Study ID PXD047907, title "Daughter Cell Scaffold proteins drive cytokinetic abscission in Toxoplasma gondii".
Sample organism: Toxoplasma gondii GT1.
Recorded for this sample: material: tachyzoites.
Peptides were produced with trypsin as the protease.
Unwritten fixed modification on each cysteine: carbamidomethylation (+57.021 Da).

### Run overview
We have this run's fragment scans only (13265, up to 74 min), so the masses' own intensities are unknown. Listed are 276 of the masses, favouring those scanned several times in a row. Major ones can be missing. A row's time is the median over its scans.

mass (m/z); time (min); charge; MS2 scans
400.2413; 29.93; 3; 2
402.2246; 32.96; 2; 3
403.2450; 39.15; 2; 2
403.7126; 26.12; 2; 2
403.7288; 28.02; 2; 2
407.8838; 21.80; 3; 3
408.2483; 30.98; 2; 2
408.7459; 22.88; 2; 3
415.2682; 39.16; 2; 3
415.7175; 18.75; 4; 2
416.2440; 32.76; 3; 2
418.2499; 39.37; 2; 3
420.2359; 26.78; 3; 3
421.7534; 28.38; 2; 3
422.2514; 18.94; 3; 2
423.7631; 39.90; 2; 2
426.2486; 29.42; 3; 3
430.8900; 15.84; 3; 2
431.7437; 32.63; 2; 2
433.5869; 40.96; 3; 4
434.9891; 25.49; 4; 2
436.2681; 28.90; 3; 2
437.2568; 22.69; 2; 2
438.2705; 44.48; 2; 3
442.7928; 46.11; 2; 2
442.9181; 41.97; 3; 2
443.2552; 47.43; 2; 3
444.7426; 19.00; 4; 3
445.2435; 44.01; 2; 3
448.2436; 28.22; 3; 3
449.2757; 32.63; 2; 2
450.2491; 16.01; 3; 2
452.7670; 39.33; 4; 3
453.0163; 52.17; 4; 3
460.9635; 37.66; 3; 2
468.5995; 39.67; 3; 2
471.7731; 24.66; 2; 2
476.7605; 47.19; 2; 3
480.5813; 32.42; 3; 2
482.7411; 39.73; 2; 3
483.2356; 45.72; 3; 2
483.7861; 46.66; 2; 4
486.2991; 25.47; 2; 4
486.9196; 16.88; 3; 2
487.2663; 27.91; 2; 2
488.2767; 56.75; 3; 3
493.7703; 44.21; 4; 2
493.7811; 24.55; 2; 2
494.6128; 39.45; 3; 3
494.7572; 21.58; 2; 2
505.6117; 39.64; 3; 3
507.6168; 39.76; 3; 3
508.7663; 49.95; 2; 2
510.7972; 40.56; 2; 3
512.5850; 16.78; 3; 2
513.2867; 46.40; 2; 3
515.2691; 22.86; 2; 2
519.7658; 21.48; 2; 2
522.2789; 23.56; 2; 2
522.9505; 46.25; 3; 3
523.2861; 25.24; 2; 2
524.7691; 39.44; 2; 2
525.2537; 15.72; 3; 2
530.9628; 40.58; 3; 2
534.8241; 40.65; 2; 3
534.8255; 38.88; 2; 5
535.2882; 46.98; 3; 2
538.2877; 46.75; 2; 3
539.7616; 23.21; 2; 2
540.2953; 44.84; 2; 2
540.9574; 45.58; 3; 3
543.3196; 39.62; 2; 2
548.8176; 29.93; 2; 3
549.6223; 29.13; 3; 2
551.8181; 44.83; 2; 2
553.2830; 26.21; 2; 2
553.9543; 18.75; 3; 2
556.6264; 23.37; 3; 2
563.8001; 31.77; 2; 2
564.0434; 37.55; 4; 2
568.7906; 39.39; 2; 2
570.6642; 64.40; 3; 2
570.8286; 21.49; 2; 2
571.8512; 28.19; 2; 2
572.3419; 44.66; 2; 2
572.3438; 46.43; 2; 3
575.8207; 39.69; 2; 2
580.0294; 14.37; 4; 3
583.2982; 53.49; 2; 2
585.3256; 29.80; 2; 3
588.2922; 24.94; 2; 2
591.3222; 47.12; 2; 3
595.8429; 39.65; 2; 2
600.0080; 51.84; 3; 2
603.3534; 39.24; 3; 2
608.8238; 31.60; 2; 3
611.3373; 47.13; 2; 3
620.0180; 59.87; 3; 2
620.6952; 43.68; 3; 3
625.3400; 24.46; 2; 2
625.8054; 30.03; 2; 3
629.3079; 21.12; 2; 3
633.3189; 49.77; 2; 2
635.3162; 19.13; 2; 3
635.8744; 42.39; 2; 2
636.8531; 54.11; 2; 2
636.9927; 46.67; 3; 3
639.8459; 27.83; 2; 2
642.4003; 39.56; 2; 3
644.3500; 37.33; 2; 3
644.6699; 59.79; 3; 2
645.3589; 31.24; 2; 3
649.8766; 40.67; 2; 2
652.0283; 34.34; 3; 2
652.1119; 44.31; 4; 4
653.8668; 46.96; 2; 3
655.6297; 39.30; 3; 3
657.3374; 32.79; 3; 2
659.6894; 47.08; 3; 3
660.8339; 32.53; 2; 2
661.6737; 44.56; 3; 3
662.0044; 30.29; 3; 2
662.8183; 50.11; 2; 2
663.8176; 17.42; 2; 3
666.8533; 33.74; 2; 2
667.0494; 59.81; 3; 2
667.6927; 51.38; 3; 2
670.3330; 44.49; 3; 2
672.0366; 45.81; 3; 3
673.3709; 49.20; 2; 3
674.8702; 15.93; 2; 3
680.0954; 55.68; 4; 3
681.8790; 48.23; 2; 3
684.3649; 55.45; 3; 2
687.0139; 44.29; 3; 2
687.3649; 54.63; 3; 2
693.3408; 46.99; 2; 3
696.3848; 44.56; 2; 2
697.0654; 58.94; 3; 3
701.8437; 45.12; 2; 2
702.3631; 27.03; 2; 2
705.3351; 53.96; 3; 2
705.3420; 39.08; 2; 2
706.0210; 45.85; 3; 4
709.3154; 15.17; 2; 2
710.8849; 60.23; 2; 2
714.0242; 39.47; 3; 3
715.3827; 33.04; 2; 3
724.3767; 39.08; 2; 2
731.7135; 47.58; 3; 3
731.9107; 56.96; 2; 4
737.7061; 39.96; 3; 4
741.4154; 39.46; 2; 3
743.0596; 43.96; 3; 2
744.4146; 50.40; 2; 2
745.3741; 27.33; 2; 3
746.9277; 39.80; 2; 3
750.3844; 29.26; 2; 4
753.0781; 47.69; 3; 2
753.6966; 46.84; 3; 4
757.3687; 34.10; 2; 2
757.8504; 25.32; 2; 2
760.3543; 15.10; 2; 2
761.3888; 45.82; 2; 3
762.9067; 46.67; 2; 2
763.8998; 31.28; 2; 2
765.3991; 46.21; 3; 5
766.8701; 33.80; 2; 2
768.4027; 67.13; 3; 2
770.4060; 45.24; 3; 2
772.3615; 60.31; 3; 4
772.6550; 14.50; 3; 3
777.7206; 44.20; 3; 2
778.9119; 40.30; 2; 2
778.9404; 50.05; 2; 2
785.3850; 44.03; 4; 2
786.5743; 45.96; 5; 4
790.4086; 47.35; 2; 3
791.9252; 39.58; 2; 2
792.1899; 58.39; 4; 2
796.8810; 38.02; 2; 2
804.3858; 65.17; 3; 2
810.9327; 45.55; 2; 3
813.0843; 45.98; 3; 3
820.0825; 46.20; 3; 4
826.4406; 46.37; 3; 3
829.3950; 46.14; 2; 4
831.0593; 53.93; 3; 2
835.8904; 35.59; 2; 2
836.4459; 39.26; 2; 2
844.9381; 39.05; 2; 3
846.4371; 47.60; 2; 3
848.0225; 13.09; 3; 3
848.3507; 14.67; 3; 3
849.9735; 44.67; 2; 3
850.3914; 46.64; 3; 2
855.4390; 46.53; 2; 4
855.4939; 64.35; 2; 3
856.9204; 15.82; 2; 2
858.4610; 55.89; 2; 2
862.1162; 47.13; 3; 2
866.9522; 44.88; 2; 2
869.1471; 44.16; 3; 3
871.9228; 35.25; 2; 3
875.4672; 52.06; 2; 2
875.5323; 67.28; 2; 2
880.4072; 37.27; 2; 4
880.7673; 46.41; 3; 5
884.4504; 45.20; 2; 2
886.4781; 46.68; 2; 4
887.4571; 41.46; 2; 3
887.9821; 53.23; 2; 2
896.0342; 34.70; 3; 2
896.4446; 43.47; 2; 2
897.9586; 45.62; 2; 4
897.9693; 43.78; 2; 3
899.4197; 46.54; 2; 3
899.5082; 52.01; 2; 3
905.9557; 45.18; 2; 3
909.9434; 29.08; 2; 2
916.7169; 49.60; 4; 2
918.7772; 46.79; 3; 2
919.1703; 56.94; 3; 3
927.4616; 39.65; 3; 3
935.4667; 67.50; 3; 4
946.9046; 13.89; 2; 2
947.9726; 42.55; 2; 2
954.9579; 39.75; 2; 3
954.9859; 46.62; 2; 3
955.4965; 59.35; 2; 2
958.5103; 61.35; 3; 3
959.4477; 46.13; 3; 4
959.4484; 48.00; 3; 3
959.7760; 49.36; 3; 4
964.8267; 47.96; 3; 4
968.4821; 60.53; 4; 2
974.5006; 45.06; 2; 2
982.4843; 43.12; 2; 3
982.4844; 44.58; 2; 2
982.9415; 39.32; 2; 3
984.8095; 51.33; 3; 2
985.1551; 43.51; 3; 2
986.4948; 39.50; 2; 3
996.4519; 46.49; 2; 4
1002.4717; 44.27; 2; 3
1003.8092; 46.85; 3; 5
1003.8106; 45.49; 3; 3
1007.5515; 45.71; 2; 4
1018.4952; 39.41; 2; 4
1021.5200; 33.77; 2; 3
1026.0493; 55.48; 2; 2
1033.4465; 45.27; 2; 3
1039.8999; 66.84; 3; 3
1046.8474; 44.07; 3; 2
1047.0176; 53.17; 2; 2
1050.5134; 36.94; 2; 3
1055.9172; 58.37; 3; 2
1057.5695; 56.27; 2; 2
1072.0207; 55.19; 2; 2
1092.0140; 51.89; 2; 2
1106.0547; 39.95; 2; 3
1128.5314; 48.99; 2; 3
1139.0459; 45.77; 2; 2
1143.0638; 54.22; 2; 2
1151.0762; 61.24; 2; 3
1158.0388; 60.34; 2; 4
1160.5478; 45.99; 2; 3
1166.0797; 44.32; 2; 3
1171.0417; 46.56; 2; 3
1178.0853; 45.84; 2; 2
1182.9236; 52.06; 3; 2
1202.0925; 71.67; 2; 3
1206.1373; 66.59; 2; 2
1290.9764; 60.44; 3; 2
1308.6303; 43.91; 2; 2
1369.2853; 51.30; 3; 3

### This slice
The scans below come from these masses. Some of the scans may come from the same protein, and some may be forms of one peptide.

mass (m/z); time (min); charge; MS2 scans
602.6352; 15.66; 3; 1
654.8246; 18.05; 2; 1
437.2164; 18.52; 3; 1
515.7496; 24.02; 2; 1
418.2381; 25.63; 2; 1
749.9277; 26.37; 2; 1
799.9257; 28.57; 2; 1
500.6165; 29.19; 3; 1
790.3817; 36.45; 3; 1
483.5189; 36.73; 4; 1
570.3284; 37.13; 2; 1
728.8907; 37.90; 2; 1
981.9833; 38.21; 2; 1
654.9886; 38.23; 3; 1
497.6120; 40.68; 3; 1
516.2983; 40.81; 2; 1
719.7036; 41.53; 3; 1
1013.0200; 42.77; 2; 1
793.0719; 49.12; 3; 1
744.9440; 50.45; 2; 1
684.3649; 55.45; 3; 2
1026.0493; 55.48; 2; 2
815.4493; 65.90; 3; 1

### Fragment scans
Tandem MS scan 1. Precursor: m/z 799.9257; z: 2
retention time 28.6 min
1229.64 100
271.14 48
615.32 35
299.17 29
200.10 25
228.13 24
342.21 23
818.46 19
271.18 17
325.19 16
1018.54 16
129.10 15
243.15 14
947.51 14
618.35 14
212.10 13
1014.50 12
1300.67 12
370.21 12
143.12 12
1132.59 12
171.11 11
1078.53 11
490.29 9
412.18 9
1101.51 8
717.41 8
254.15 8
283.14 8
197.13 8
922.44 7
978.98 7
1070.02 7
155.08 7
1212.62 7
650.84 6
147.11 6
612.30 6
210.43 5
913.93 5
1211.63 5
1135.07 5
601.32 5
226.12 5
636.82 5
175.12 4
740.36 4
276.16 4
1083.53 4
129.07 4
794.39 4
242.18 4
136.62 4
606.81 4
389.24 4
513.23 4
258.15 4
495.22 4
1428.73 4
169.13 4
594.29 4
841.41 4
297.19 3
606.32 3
Ion assignments: y1 at 147.11, y2 at 276.16, y3 at 389.24, y4 at 490.29, y5 at 618.35, y6 at 717.41, y7 at 818.46, y8 at 947.51, y9 at 1018.54, y10 at 1132.59, y11 at 1229.64, y11^2 at 615.32, y12 at 1300.67, y12^2 at 650.84, y14 at 1428.73, b2 at 171.11, b3 at 228.13, b4 at 299.17, b5 at 370.21, y1-H2O at 129.10, y2-H2O at 258.15, y5-NH3 at 601.32, y11-H2O at 1211.63, y11-NH3 at 1212.62, y11-H2O^2 at 606.32, y11-NH3^2 at 606.81, a2 at 143.12, a4 at 271.18, a5 at 342.21, internal AG at 129.07, internal AGA at 200.10, internal PN at 212.10, internal AGAA at 271.14, internal APN at 283.14, internal PNAE at 412.18, internal PNAET at 513.23, internal PNAETV at 612.30
Top hit: VAGAAPNAETVQTLEK
Reliability: 99%
Source protein: ubiquitinyl hydrolase 1 (TGGT1_213870, S7UPJ5)

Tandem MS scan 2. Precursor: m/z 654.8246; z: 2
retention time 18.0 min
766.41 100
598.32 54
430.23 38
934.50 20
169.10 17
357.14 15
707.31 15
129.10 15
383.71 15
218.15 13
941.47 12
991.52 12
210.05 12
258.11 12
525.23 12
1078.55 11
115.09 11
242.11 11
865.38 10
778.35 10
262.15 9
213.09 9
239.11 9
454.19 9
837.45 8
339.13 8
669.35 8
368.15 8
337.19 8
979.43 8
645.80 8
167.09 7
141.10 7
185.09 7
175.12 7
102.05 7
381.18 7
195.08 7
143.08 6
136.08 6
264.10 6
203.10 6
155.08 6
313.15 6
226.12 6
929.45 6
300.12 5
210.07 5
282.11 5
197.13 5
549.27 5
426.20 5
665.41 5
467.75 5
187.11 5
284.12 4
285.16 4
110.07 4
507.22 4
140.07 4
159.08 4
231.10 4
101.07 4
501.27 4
Ion assignments: y2 at 218.15, y4 at 430.23, y5 at 501.27, y6 at 598.32, y7 at 669.35, y8 at 766.41, y8^2 at 383.71, y9 at 837.45, y10 at 934.50, y10^2 at 467.75, y11 at 991.52, y12 at 1078.55, b2 at 231.10, y1-H2O at 129.10, b2-H2O at 213.09, b3-H2O at 300.12, b4-H2O at 357.14, b5-H2O at 454.19, b6-H2O at 525.23, a1 at 102.05, a2 at 203.10, internal PA-CO at 141.10, internal GP at 155.08, internal PA at 169.10, internal GPA at 226.12, internal SGP at 242.11, internal APD at 284.12, internal SGPA at 313.15, internal PAPA at 337.19, internal PAPD at 381.18, internal PAPAPD at 549.27
Top hit: ETSGPAPAPAPDAK
Reliability: 99%
Source protein: ubiquitinyl hydrolase 1 (TGGT1_213870, S7UPJ5)

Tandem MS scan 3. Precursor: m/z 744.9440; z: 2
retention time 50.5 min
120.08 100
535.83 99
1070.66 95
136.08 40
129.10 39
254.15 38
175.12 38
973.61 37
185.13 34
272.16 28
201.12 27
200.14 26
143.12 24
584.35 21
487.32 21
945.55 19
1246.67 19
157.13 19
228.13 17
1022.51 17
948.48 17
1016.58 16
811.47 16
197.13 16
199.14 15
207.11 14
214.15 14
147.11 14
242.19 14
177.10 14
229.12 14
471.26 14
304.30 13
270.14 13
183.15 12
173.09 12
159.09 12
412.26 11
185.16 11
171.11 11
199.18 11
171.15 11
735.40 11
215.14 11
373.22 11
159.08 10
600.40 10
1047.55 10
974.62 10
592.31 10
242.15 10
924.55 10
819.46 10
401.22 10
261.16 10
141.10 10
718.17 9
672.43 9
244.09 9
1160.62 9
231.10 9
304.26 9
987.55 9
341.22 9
Ion assignments: y1 at 147.11, y5 at 600.40, y8 at 973.61, y9 at 1070.66, y9^2 at 535.83, b2 at 185.13, b3 at 272.16, y1-H2O at 129.10, y2-H2O at 242.19, b3-H2O at 254.15, b4-H2O at 401.22, a2 at 157.13, internal AS at 159.08, internal VQ-CO at 200.14, internal QL-CO at 214.15, internal VQ at 228.13, internal QL at 242.15, internal IVQ at 341.22, internal PPYL at 471.26, internal PPYLI at 584.35, Imm-F at 120.08, Imm-Y at 136.08
Top hit: LASFPPYLIVQLK
Reliability: 99%
Source protein: ubiquitinyl hydrolase 1 (TGGT1_213870, S7UPJ5)

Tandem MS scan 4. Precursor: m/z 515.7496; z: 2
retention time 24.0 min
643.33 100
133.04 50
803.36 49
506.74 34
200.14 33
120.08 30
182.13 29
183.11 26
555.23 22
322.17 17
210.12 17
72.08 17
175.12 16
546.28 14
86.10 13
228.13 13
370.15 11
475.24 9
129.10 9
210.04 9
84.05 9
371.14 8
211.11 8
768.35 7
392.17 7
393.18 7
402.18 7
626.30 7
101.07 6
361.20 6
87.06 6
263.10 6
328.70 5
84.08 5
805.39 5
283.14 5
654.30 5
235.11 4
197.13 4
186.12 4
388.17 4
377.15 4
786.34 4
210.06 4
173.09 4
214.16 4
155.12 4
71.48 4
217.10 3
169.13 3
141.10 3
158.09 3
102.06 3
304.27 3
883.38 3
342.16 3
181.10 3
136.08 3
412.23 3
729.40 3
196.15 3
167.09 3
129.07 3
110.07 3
Ion assignments: y1 at 175.12, y2 at 361.20, y3 at 475.24, y4 at 546.28, y5 at 643.33, y5^2 at 322.17, y6 at 803.36, y6^2 at 402.18, b2 at 228.13, b3 at 388.17, y1-NH3 at 158.09, y5-NH3 at 626.30, y6-NH3 at 786.34, b2-H2O at 210.12, b2-NH3 at 211.11, b3-H2O at 370.15, b3-NH3 at 371.14, a1 at 101.07, a2 at 200.14, prec-H2O^2 at 506.74, internal PAN at 283.14, Imm-V at 72.08, Imm-Q-NH3 at 84.05, Imm-N at 87.06, Imm-C(cam) at 133.04
Top hit: QVCPANWR
Reliability: 99%
Source protein: Peroxiredoxin PRX3 (TGGT1_230410, S7V2Y3)

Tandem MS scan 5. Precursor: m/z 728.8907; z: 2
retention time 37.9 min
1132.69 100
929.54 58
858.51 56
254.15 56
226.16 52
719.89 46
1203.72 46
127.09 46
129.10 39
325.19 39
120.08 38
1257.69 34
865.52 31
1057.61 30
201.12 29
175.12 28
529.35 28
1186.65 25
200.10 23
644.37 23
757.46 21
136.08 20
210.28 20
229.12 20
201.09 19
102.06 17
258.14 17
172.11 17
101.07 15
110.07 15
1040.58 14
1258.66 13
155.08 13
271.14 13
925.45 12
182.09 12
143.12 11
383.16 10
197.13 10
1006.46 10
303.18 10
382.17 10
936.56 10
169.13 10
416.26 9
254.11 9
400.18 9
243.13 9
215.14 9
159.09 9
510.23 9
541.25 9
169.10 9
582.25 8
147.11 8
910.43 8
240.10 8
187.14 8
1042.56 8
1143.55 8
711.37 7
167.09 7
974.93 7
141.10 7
Ion assignments: y1 at 175.12, y2 at 303.18, y3 at 416.26, y4 at 529.35, y5 at 644.37, y6 at 757.46, y7 at 858.51, y8 at 929.54, y9 at 1057.61, y10 at 1186.65, y11 at 1257.69, b2 at 200.10, b3 at 271.14, b4 at 400.18, y9-NH3 at 1040.58, b2-H2O at 182.09, b3-NH3 at 254.11, b4-H2O at 382.17, b4-NH3 at 383.16, b5-H2O at 510.23, b6-NH3 at 582.25, b9-H2O at 910.43, a1 at 101.07, a2 at 172.11, prec-H2O^2 at 719.89, Imm-E at 102.06
Top hit: QAAEQATLDLLQR
Reliability: 99%
Source protein: Phosphomannomutase (TGGT1_239710, A0A125YGJ4)

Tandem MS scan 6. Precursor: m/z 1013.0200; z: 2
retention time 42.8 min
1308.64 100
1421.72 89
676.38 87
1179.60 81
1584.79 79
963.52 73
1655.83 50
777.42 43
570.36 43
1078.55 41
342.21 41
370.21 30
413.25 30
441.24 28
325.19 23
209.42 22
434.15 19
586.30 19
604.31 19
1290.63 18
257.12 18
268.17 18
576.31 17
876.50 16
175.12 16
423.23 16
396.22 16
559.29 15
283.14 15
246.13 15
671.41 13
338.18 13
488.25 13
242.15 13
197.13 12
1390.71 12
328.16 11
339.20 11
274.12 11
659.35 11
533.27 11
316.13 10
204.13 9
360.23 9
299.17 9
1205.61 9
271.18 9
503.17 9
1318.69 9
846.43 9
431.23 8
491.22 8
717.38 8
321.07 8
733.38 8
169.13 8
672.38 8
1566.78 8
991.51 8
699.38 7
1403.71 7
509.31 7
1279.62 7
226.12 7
Ion assignments: y1 at 175.12, y2 at 338.18, y5 at 676.38, y6 at 777.42, y7 at 876.50, y8 at 963.52, y9 at 1078.55, y10 at 1179.60, y11 at 1308.64, y12 at 1421.72, y13 at 1584.79, y14 at 1655.83, b4 at 257.12, b5 at 370.21, b6 at 441.24, b7 at 604.31, b9 at 846.43, y5-NH3 at 659.35, y11-H2O at 1290.63, y12-H2O at 1403.71, y13-H2O at 1566.78, b6-H2O at 423.23, b7-H2O at 586.30, b8-H2O at 699.38, a5 at 342.21, a6 at 413.25, a7 at 576.31, internal PQ at 226.12, internal QL at 242.15, internal GAGL at 299.17, internal PQL at 339.20
Top hit: AGAGLAYLETDSVTPQLYR
Reliability: 99%
Source protein: ubiquitinyl hydrolase 1 (TGGT1_213870, S7UPJ5)

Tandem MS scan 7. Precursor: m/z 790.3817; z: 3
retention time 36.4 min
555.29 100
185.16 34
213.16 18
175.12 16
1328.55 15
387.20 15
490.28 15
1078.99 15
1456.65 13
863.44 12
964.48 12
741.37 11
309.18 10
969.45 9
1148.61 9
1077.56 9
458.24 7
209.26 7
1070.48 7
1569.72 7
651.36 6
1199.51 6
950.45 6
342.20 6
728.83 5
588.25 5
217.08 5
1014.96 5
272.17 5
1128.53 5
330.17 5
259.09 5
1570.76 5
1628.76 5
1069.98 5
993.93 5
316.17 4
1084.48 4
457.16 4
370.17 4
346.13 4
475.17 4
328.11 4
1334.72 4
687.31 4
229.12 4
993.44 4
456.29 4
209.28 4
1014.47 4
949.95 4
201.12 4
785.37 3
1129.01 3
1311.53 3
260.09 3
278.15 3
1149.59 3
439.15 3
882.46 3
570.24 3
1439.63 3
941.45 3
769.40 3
Ion assignments: y1 at 175.12, y3 at 387.20, y4 at 458.24, y5 at 555.29, y5^2 at 278.15, y6 at 741.37, y8 at 969.45, y9 at 1084.48, y10 at 1199.51, y11 at 1328.55, y12 at 1456.65, y12^2 at 728.83, y13 at 1569.72, y13^2 at 785.37, y16^2 at 949.95, y17^2 at 1014.47, y18^2 at 1078.99, y19^2 at 1128.53, b2 at 213.16, b3 at 342.20, b14 at 1628.76, y3-NH3 at 370.17, y11-NH3 at 1311.53, y12-NH3 at 1439.63, y18-H2O^2 at 1069.98, y18-NH3^2 at 1070.48, a2 at 185.16, internal VE-CO at 201.12, internal ES at 217.08, internal VE at 229.12, internal EE at 259.09, internal EES-H2O at 328.11, internal SEI at 330.17, internal EES at 346.13, internal EESE at 475.17, y16^2 iso1 at 950.45
Top hit: IVEESEIIKEDDNNWPAPDR
Reliability: 99%
Source protein: Putative mago nashi family protein 2 (TGGT1_267420, S7VW14)

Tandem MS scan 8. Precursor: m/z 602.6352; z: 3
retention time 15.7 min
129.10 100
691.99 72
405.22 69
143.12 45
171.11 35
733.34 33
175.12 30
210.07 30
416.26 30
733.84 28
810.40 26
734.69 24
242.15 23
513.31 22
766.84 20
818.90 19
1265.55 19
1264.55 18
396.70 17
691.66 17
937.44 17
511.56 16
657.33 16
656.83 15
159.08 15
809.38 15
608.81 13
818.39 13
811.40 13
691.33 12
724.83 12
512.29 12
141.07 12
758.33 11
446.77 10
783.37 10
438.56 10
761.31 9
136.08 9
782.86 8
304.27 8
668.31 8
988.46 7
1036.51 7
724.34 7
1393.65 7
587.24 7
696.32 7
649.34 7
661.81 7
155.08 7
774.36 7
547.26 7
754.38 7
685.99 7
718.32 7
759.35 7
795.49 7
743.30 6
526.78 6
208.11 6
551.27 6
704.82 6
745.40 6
Ion assignments: y1 at 175.12, y4 at 512.29, y5 at 649.34, y6 at 809.38, y7 at 937.44, y8 at 1036.51, y12^2 at 704.82, y13^2 at 733.34, y14^2 at 782.86, y15^2 at 818.39, b2 at 171.11, b3 at 242.15, y12-NH3^2 at 696.32, y13-H2O^2 at 724.34, y13-NH3^2 at 724.83, y14-NH3^2 at 774.36, a2 at 143.12, y14^2 iso1 at 783.37, y15^2 iso1 at 818.90
Top hit: AVAVGSGNNVQCHSHLR
Reliability: 99%
Source protein: Translation initiation factor eIF2B subunit delta (TGGT1_252850, S7VNP5)

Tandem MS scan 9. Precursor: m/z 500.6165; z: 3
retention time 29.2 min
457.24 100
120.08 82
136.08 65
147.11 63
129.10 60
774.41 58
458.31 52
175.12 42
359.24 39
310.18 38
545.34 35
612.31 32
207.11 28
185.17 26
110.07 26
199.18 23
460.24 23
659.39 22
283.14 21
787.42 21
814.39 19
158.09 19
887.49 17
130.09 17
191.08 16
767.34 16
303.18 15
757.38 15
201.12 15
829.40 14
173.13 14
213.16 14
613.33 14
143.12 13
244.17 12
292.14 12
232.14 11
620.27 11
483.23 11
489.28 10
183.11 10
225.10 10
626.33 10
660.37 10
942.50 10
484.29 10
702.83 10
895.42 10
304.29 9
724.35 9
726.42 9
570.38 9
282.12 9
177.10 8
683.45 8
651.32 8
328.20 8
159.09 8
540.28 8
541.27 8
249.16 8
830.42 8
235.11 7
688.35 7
Ion assignments: y1 at 175.12, y3 at 359.24, y4 at 458.31, y5 at 545.34, y6 at 659.39, y7 at 774.41, y8 at 887.49, y1-NH3 at 158.09, y7-NH3 at 757.38, b4-NH3 at 483.23, Imm-H at 110.07, Imm-F at 120.08
Top hit: KFHSLLN[+0.9840]NSVALR
Reliability: 85%
Could also be: KFHSLLNN[+0.9840]SVALR, probability 15%
Source protein: Peroxiredoxin PRX3 (TGGT1_230410, S7V2Y3)

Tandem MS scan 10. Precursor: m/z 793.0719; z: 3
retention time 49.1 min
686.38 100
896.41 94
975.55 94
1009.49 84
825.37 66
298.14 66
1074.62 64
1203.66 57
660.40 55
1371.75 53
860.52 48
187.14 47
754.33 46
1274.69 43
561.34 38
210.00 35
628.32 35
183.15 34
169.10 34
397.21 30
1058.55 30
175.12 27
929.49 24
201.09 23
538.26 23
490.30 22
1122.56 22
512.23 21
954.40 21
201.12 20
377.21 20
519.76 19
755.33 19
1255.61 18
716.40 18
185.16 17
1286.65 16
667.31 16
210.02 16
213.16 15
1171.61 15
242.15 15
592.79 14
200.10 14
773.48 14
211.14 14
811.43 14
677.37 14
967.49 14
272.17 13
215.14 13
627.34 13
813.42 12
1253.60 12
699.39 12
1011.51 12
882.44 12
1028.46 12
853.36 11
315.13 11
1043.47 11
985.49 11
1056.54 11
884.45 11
Ion assignments: y1 at 175.12, y4 at 538.26, y5 at 667.31, y6 at 754.33, y7 at 825.37, y8 at 896.41, y9 at 1009.49, y10 at 1122.56, b2 at 213.16, b6 at 627.34, b8 at 813.42, b9 at 884.45, b10 at 985.49, b11 at 1056.54, b13 at 1255.61, b10-H2O at 967.49, a2 at 185.16, internal QGE at 315.13
Top hit: LVSAQQGEATAQAIIAASEFSER
Reliability: 99%
Source protein: ubiquitinyl hydrolase 1 (TGGT1_213870, S7UPJ5)
Probable co-eluting peptide: TLPAEVDSLVALTTR/2 at m/z 793.44, with b2 at 215.14, y3 at 377.21, y4 at 490.30, y5 at 561.34, y6 at 660.40, y7 at 773.48, y8 at 860.52, y9 at 975.55, y10 at 1074.62, y11 at 1203.66, y12 at 1274.69, y13 at 1371.75

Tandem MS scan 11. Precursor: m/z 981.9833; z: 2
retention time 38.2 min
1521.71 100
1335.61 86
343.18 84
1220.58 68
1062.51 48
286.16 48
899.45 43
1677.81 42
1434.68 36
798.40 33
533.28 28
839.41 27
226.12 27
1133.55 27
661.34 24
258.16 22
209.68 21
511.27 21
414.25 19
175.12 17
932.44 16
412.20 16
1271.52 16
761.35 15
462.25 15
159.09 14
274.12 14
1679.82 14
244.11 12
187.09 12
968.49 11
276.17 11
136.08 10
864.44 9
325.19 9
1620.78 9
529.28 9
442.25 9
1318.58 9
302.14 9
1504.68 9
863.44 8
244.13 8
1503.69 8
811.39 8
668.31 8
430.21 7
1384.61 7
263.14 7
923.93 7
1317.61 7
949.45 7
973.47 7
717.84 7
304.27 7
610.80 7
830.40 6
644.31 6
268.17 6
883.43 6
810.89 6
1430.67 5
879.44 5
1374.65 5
Ion assignments: y1 at 175.12, y2 at 276.17, y3 at 462.25, y4 at 533.28, y5 at 661.34, y6 at 798.40, y7 at 899.45, y8 at 1062.51, y9 at 1133.55, y10 at 1220.58, y10^2 at 610.80, y11 at 1335.61, y11^2 at 668.31, y12 at 1434.68, y12^2 at 717.84, y13 at 1521.71, y13^2 at 761.35, y14 at 1620.78, y14^2 at 810.89, y15 at 1677.81, y15^2 at 839.41, y16^2 at 932.44, b2 at 286.16, b3 at 343.18, b4 at 442.25, b5 at 529.28, b13 at 1430.67, y5-NH3 at 644.31, y11-H2O at 1317.61, y11-NH3 at 1318.58, y13-H2O at 1503.69, y13-NH3 at 1504.68, y16-NH3^2 at 923.93, b5-H2O at 511.27, b9-H2O at 883.43, a2 at 258.16, a4 at 414.25, prec-NH3^2 at 973.47, internal GVS-H2O at 226.12, internal WG at 244.11, internal GVS at 244.13, internal SVD at 302.14, internal WGVS at 430.21, Imm-Y at 136.08, Imm-W at 159.09, y14^2 iso1 at 811.39
Top hit: VWGVSVDSAYTHQAWTR
Reliability: 99%
Source protein: Peroxiredoxin PRX3 (TGGT1_230410, S7V2Y3)

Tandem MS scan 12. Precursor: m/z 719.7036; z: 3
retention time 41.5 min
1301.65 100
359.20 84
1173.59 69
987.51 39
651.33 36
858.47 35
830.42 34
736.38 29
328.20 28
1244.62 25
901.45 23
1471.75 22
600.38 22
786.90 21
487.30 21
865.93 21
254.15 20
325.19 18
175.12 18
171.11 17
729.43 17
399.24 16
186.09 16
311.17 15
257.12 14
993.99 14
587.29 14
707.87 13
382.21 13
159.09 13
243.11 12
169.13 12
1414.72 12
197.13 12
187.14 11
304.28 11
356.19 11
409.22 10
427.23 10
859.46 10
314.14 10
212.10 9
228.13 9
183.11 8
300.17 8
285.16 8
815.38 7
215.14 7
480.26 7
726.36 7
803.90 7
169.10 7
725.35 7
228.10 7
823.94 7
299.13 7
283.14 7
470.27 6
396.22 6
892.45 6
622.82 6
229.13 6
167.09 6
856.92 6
Ion assignments: y1 at 175.12, y3 at 359.20, y4 at 487.30, y5 at 600.38, y6 at 729.43, y7 at 858.47, y8 at 987.51, y9 at 1173.59, y9^2 at 587.29, y10 at 1244.62, y10^2 at 622.82, y11 at 1301.65, y11^2 at 651.33, y12 at 1414.72, y12^2 at 707.87, y13 at 1471.75, y13^2 at 736.38, y14^2 at 786.90, y15^2 at 830.42, y16^2 at 865.93, y17^2 at 901.45, y20^2 at 993.99, b2 at 171.11, b3 at 228.13, b4 at 285.16, b5 at 356.19, b6 at 427.23, y4-NH3 at 470.27, y16-H2O^2 at 856.92, y17-H2O^2 at 892.45, b6-H2O at 409.22, b7-H2O at 480.26, b10-H2O at 725.35, a5 at 328.20, a6 at 399.24, internal GGA at 186.09, internal GGAA at 257.12, Imm-W at 159.09
Top hit: GLGGAAASTGIGAWEEELKPSR
Reliability: 99%
Source protein: ubiquitinyl hydrolase 1 (TGGT1_213870, S7UPJ5)

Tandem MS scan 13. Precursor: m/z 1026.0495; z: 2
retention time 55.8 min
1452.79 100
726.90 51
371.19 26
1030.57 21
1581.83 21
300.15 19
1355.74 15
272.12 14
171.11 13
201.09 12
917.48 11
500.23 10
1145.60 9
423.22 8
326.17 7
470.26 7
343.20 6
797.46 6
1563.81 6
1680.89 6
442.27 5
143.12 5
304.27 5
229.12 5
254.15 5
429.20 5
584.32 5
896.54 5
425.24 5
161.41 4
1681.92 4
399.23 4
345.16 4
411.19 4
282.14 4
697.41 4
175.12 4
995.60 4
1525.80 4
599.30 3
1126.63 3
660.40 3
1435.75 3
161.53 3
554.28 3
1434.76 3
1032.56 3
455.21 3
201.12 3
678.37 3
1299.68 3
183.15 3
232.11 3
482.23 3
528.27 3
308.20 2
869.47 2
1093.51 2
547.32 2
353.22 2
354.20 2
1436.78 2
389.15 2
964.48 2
Ion assignments: y1 at 175.12, y4 at 584.32, y5 at 697.41, y7 at 917.48, y8 at 1030.57, y9 at 1145.60, y11 at 1355.74, y11^2 at 678.37, y12 at 1452.79, y12^2 at 726.90, y13 at 1581.83, y14 at 1680.89, b2 at 171.11, b3 at 300.15, b4 at 371.19, b5 at 470.26, b6 at 599.30, y12-H2O at 1434.76, y12-NH3 at 1435.75, y13-H2O at 1563.81, b3-H2O at 282.14, a2 at 143.12, a4 at 343.20, a5 at 442.27, internal AE at 201.09, internal VE-CO at 201.12, internal VE at 229.12, internal AEA at 272.12, internal PPI at 308.20, internal VEP at 326.17, internal VEPP at 423.22, internal EAVE at 429.20
Top hit: VAEAVEPPIDLGYIYVFR
Reliability: 99%
Source protein: ubiquitinyl hydrolase 1 (TGGT1_213870, S7UPJ5)

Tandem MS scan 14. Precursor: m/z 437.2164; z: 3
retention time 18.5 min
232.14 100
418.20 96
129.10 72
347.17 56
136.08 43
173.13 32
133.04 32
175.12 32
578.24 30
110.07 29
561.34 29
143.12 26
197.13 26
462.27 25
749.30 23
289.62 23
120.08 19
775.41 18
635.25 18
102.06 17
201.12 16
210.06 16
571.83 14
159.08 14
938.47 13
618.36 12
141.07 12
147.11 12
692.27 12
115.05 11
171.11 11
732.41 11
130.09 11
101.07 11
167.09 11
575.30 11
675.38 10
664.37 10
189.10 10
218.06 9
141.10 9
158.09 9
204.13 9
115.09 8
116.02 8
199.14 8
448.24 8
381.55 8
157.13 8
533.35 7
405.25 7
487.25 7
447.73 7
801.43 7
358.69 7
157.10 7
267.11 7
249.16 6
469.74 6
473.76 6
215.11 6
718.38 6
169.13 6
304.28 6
Ion assignments: y1 at 175.12, y2 at 232.14, y3 at 347.17, y4 at 418.20, y5 at 578.24, y5^2 at 289.62, y6 at 635.25, y8 at 749.30, b3 at 405.25, b4 at 462.27, b5 at 561.34, b6 at 618.36, b7 at 675.38, b8 at 732.41, y1-NH3 at 158.09, y2-NH3 at 215.11, a5 at 533.35, internal GG at 115.05, internal GV-CO at 129.10, internal GV at 157.10, internal GC at 218.06, Imm-C(cam) at 133.04, Imm-Y at 136.08
Top hit: KLYGVGGGCADGR
Reliability: 99%
Source protein: ubiquitinyl hydrolase 1 (TGGT1_213870, S7UPJ5)

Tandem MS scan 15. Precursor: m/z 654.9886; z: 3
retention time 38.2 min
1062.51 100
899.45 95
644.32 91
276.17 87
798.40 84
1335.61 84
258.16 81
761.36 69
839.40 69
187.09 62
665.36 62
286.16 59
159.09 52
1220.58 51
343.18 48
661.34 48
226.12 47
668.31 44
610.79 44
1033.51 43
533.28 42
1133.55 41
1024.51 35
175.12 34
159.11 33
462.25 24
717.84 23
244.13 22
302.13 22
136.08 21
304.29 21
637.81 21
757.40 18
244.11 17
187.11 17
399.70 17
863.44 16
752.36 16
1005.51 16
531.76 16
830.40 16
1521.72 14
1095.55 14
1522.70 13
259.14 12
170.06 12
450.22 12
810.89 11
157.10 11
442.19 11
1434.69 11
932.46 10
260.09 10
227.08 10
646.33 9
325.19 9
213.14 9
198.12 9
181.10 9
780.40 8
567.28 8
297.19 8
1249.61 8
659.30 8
Same neutral mass as scan 11, at another charge and at about the same time. Recurring here: scan 11's y11, y11^2, y12, y12^2, y13, y13^2, y14^2 and y15^2.
Ion assignments: y1 at 175.12, y2 at 276.17, y3 at 462.25, y4 at 533.28, y5 at 661.34, y6 at 798.40, y6^2 at 399.70, y7 at 899.45, y7^2 at 450.22, y8 at 1062.51, y8^2 at 531.76, y9 at 1133.55, y9^2 at 567.28, y10 at 1220.58, y10^2 at 610.79, y11 at 1335.61, y11^2 at 668.31, y12 at 1434.69, y12^2 at 717.84, y13 at 1521.72, y13^2 at 761.36, y14^2 at 810.89, y15^2 at 839.40, b2 at 286.16, b3 at 343.18, b8 at 830.40, y2-NH3 at 259.14, y5-NH3 at 644.32, y6-H2O at 780.40, y11-H2O^2 at 659.30, y13-H2O^2 at 752.36, a2 at 258.16, internal GV at 157.10, internal VS-CO at 159.11, internal VS at 187.11, internal WG at 244.11, internal SVD at 302.13, Imm-Y at 136.08, Imm-W at 159.09
Top hit: VWGVSVDSAYTHQAWTR
Reliability: 99%
Source protein: Peroxiredoxin PRX3 (TGGT1_230410, S7V2Y3)

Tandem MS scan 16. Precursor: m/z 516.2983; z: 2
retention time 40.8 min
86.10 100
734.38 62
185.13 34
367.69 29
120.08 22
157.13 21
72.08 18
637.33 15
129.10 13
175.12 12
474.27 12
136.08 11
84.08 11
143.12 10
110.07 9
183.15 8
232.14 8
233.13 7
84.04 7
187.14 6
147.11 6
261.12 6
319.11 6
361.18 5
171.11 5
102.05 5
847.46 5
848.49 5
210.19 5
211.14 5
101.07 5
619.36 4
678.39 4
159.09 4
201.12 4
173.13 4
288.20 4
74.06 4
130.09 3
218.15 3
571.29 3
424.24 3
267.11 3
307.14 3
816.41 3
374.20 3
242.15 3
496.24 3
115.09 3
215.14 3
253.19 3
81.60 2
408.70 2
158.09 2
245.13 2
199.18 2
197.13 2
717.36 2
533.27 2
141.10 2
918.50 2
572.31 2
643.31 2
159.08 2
Ion assignments: y1 at 175.12, y2 at 232.14, y3 at 361.18, y4 at 474.27, y5 at 637.33, y6 at 734.38, y6^2 at 367.69, y7 at 847.46, y7^2 at 424.24, y8 at 918.50, b2 at 185.13, y1-NH3 at 158.09, y6-NH3 at 717.36, a2 at 157.13, internal LP-CO at 183.15, internal LP at 211.14, internal PY-CO at 233.13, internal PY at 261.12, internal LPY at 374.20, Imm-E-H2O at 84.04, Imm-L/I at 86.10, Imm-E at 102.05, Imm-Y at 136.08
Top hit: LALPYLEGR
Reliability: 99%
Source protein: Phosphomannomutase (TGGT1_239710, A0A125YGJ4)

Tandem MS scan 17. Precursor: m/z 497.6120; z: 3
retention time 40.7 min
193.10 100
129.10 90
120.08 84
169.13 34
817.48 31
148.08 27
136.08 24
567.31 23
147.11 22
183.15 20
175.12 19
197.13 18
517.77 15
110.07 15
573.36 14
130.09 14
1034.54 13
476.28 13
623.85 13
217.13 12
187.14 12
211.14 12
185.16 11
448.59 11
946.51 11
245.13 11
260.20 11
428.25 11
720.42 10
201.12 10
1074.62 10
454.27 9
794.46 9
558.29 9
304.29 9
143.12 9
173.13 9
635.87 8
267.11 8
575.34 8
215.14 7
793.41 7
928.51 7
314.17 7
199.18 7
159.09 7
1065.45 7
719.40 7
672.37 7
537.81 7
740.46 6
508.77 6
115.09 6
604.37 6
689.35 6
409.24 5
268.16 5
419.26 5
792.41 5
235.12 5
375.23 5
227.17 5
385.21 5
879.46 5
Ion assignments: y1 at 175.12, y3 at 375.23, y4 at 476.28, y5 at 604.37, y6 at 719.40, y9 at 1034.54, y9^2 at 517.77, y10^2 at 567.31, y11^2 at 623.85, y12^2 at 672.37, y12^3 at 448.59, b2 at 245.13, y9-H2O^2 at 508.77, a2 at 217.13, Imm-F at 120.08
Top hit: FPLVSDLDKTISR
Reliability: 99%
Source protein: Peroxiredoxin PRX3 (TGGT1_230410, S7V2Y3)

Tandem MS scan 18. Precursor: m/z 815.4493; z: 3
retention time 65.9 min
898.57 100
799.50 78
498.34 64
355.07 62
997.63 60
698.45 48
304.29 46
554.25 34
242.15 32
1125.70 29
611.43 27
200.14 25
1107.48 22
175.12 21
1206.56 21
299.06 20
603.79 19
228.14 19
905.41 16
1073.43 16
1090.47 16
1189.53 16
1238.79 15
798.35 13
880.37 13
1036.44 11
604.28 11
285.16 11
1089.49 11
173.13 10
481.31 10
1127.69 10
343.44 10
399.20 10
Ion assignments: y1 at 175.12, y4 at 498.34, y5 at 611.43, y6 at 698.45, y7 at 799.50, y8 at 898.57, y9 at 997.63, y10 at 1125.70, y11 at 1238.79, b2 at 228.14, b3 at 285.16, b4 at 399.20, b9 at 1036.44, b10 at 1107.48, b11 at 1206.56, y4-NH3 at 481.31, b10-H2O at 1089.49, b10-NH3 at 1090.47, b11-NH3 at 1189.53, a2 at 200.14, internal LQ at 242.15
Top hit: NLGNTCYVNAVLQVVTSLPLIR
Reliability: 99%
Source protein: ubiquitinyl hydrolase 1 (TGGT1_213870, S7UPJ5)

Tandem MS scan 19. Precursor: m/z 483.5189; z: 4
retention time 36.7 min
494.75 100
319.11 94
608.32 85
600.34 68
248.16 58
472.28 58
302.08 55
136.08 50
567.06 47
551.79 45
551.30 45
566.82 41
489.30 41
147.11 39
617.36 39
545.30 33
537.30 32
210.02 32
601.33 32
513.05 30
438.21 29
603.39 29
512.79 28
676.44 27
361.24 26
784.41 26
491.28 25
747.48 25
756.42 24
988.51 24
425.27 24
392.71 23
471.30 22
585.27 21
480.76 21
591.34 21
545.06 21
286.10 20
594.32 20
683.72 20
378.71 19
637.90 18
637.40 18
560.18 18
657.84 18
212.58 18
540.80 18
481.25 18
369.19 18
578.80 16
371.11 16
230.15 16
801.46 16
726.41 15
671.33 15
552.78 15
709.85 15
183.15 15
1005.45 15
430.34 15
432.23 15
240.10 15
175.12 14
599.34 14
Ion assignments: y1 at 147.11, y2 at 248.16, y3 at 361.24, y4 at 489.30, y5 at 617.36, y8^2 at 472.28, b7 at 784.41, b7^2 at 392.71, b9 at 988.51, b9^2 at 494.75, b10^2 at 551.30, b11^2 at 608.32, y2-H2O at 230.15, y4-H2O at 471.30, y5-NH3 at 600.34, y13-NH3^2 at 726.41, a2 at 183.15, internal FGIN at 432.23, internal PDHLAH at 671.33
Top hit: LPDHLAHFGINVQQLTK
Reliability: 99%
Source protein: ubiquitinyl hydrolase 1 (TGGT1_213870, S7UPJ5)

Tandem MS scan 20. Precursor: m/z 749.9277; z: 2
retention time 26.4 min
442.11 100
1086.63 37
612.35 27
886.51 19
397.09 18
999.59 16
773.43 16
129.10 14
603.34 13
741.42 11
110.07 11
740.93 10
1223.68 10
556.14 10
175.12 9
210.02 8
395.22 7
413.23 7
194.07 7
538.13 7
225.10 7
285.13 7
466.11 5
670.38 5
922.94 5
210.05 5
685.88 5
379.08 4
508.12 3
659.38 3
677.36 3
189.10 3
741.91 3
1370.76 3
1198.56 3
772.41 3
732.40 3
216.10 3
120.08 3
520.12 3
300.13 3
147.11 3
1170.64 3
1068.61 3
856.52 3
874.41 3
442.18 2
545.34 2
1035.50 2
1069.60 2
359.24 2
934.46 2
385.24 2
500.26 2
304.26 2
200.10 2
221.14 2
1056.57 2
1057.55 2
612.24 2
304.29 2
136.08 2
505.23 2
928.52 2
Against scan 9, the neutral mass is about 0.99 Da lighter. Shared peaks include scan 9's y1, y3, y5 and y6. Moved by the same mass: that scan's y7 to 773.43, y8 to 886.51.
Ion assignments: y1 at 175.12, y3 at 359.24, y5 at 545.34, y6 at 659.38, y7 at 773.43, y8 at 886.51, y9 at 999.59, y10 at 1086.63, y11 at 1223.68, y11^2 at 612.35, y12 at 1370.76, y12^2 at 685.88, b3 at 413.23, b4 at 500.26, y10-H2O at 1068.61, y10-NH3 at 1069.60, y11-H2O^2 at 603.34, y12-NH3^2 at 677.36, b3-H2O at 395.22, a3 at 385.24, prec-H2O^2 at 740.93, prec-NH3^2 at 741.42, internal HS at 225.10, internal FH at 285.13, Imm-H at 110.07, Imm-F at 120.08
Top hit: KFHSLLNNSVALR
Reliability: 99%
Source protein: Peroxiredoxin PRX3 (TGGT1_230410, S7V2Y3)

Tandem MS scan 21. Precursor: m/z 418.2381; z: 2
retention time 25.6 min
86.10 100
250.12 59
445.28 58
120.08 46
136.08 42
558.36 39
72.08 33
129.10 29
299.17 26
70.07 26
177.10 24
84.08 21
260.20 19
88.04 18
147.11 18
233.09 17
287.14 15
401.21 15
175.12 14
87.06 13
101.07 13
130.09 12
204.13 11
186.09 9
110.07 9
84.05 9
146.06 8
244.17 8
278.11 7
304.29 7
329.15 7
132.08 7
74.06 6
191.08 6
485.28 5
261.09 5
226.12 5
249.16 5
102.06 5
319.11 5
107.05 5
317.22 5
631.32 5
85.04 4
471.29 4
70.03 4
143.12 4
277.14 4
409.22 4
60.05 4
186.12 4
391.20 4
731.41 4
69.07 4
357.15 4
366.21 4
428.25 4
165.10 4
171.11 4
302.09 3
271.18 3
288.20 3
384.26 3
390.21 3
Ion assignments: y1 at 147.11, y2 at 260.20, y4 at 445.28, y5 at 558.36, b2 at 278.11, b3 at 391.20, y1-H2O at 129.10, y1-NH3 at 130.09, y4-NH3 at 428.25, b2-NH3 at 261.09, a1 at 87.06, a2 at 250.12, internal LG-CO at 143.12, internal LG at 171.11, internal GQ at 186.09, internal LGQ at 299.17, Imm-Q-NH3 at 84.05, Imm-K-NH3 at 84.08, Imm-L/I at 86.10, Imm-Q at 101.07, Imm-Y at 136.08
Top hit: NYLGQLK
Reliability: 85%
Could also be: none of these, probability 15%
Source protein: Peroxiredoxin PRX3 (TGGT1_230410, S7V2Y3)

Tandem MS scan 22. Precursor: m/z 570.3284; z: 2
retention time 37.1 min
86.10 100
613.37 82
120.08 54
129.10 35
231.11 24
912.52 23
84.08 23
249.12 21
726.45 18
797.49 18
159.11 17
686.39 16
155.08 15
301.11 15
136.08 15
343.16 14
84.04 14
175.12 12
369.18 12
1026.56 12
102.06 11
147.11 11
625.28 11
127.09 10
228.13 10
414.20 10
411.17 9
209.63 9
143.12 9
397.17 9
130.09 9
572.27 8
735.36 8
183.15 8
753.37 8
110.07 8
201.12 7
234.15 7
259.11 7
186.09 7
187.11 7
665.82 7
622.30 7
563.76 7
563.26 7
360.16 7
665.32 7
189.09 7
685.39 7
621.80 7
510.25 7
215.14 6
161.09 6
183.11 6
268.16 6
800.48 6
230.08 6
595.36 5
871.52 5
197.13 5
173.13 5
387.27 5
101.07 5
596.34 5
Ion assignments: y1 at 175.12, y3 at 387.27, y5 at 613.37, y6 at 726.45, y7 at 797.49, y8 at 912.52, y9 at 1026.56, b2 at 228.13, b3 at 343.16, b4 at 414.20, b7 at 753.37, y5-H2O at 595.36, y5-NH3 at 596.34, b4-NH3 at 397.17, b5-NH3 at 510.25, internal NDA at 301.11, Imm-E-H2O at 84.04, Imm-L/I at 86.10, Imm-E at 102.06
Top hit: INDALPEVLR
Reliability: 99%
Source protein: ubiquitinyl hydrolase 1 (TGGT1_213870, S7UPJ5)

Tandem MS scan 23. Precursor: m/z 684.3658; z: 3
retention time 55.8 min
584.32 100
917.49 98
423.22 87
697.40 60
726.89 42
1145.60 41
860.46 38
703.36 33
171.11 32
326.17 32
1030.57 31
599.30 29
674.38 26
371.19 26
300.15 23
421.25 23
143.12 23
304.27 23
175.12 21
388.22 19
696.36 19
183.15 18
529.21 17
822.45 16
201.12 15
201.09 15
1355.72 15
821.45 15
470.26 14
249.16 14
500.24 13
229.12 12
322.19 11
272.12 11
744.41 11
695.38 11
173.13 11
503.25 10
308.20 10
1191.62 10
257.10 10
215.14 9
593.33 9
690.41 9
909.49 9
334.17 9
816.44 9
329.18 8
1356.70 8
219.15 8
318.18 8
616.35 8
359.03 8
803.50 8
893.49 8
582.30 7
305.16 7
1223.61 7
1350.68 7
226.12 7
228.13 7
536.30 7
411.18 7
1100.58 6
The same neutral mass as scan 13, at another charge and at about the same time. Shared peaks include scan 13's y1, y4, y5, y7, y8, y9, y11 and y12^2.
Ion assignments: y1 at 175.12, y2 at 322.19, y3 at 421.25, y4 at 584.32, y5 at 697.40, y6 at 860.46, y7 at 917.49, y8 at 1030.57, y9 at 1145.60, y11 at 1355.72, y12^2 at 726.89, b2 at 171.11, b3 at 300.15, b4 at 371.19, b5 at 470.26, b6 at 599.30, b7 at 696.36, b12 at 1191.62, y2-NH3 at 305.16, a2 at 143.12, internal AE at 201.09, internal VE-CO at 201.12, internal VE at 229.12, internal AEA at 272.12, internal PPI at 308.20, internal VEP at 326.17, internal LGY at 334.17, internal VEPP at 423.22, internal PPIDL at 536.30, internal PPIDLG at 593.33
Top hit: VAEAVEPPIDLGYIYVFR
Reliability: 99%
Source protein: ubiquitinyl hydrolase 1 (TGGT1_213870, S7UPJ5)

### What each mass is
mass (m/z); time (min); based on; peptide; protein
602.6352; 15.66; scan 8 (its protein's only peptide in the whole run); AVAVGSGNNVQCHSHLR; Translation initiation factor eIF2B subunit delta (S7VNP5) (rests on one peptide)
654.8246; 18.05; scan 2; ETSGPAPAPAPDAK; ubiquitinyl hydrolase 1 (S7UPJ5)
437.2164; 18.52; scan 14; KLYGVGGGCADGR; ubiquitinyl hydrolase 1 (S7UPJ5)
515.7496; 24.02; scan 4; QVCPANWR; Peroxiredoxin PRX3 (S7V2Y3)
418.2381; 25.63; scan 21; NYLGQLK; Peroxiredoxin PRX3 (S7V2Y3)
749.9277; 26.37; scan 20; KFHSLLNNSVALR; Peroxiredoxin PRX3 (S7V2Y3)
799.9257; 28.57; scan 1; VAGAAPNAETVQTLEK; ubiquitinyl hydrolase 1 (S7UPJ5)
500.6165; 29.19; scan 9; KFHSLLN[+0.9840]NSVALR (site uncertain); Peroxiredoxin PRX3 (S7V2Y3)
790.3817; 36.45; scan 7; IVEESEIIKEDDNNWPAPDR; Putative mago nashi family protein 2 (S7VW14)
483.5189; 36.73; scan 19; LPDHLAHFGINVQQLTK; ubiquitinyl hydrolase 1 (S7UPJ5)
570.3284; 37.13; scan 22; INDALPEVLR; ubiquitinyl hydrolase 1 (S7UPJ5)
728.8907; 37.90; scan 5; QAAEQATLDLLQR; Phosphomannomutase (A0A125YGJ4)
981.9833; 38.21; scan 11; VWGVSVDSAYTHQAWTR; Peroxiredoxin PRX3 (S7V2Y3)
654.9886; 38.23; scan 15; VWGVSVDSAYTHQAWTR; Peroxiredoxin PRX3 (S7V2Y3)
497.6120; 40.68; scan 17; FPLVSDLDKTISR; Peroxiredoxin PRX3 (S7V2Y3)
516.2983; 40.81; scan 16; LALPYLEGR; Phosphomannomutase (A0A125YGJ4)
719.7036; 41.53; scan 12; GLGGAAASTGIGAWEEELKPSR; ubiquitinyl hydrolase 1 (S7UPJ5)
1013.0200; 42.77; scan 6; AGAGLAYLETDSVTPQLYR; ubiquitinyl hydrolase 1 (S7UPJ5)
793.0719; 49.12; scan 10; LVSAQQGEATAQAIIAASEFSER; ubiquitinyl hydrolase 1 (S7UPJ5)
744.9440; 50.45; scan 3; LASFPPYLIVQLK; ubiquitinyl hydrolase 1 (S7UPJ5)
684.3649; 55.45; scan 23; VAEAVEPPIDLGYIYVFR; ubiquitinyl hydrolase 1 (S7UPJ5)
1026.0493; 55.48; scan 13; VAEAVEPPIDLGYIYVFR; ubiquitinyl hydrolase 1 (S7UPJ5)
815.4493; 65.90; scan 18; NLGNTCYVNAVLQVVTSLPLIR; ubiquitinyl hydrolase 1 (S7UPJ5)

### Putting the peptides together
- Scans 1, 2, 3, 6, 10, 12, 13, 14, 18, 19, 22 and 23: 11 peptides of ubiquitinyl hydrolase 1 (TGGT1_213870, S7UPJ5). These scans cover residues 95-108, 252-261, 272-293, 337-349, 396-412, 453-474, 529-544, 551-569, 616-638, 793-805 and 1048-1065 of its 1071 residues.
- Scans 4, 9, 11, 15, 17, 20 and 21: 5 peptides of Peroxiredoxin PRX3 (TGGT1_230410, S7V2Y3). These scans cover residues 155-171, 184-209, 254-261 and 276-282 of its 283 residues.
- Scans 5 and 16: 2 peptides of Phosphomannomutase (TGGT1_239710, A0A125YGJ4). These scans cover residues 34-46 and 203-211 of its 259 residues.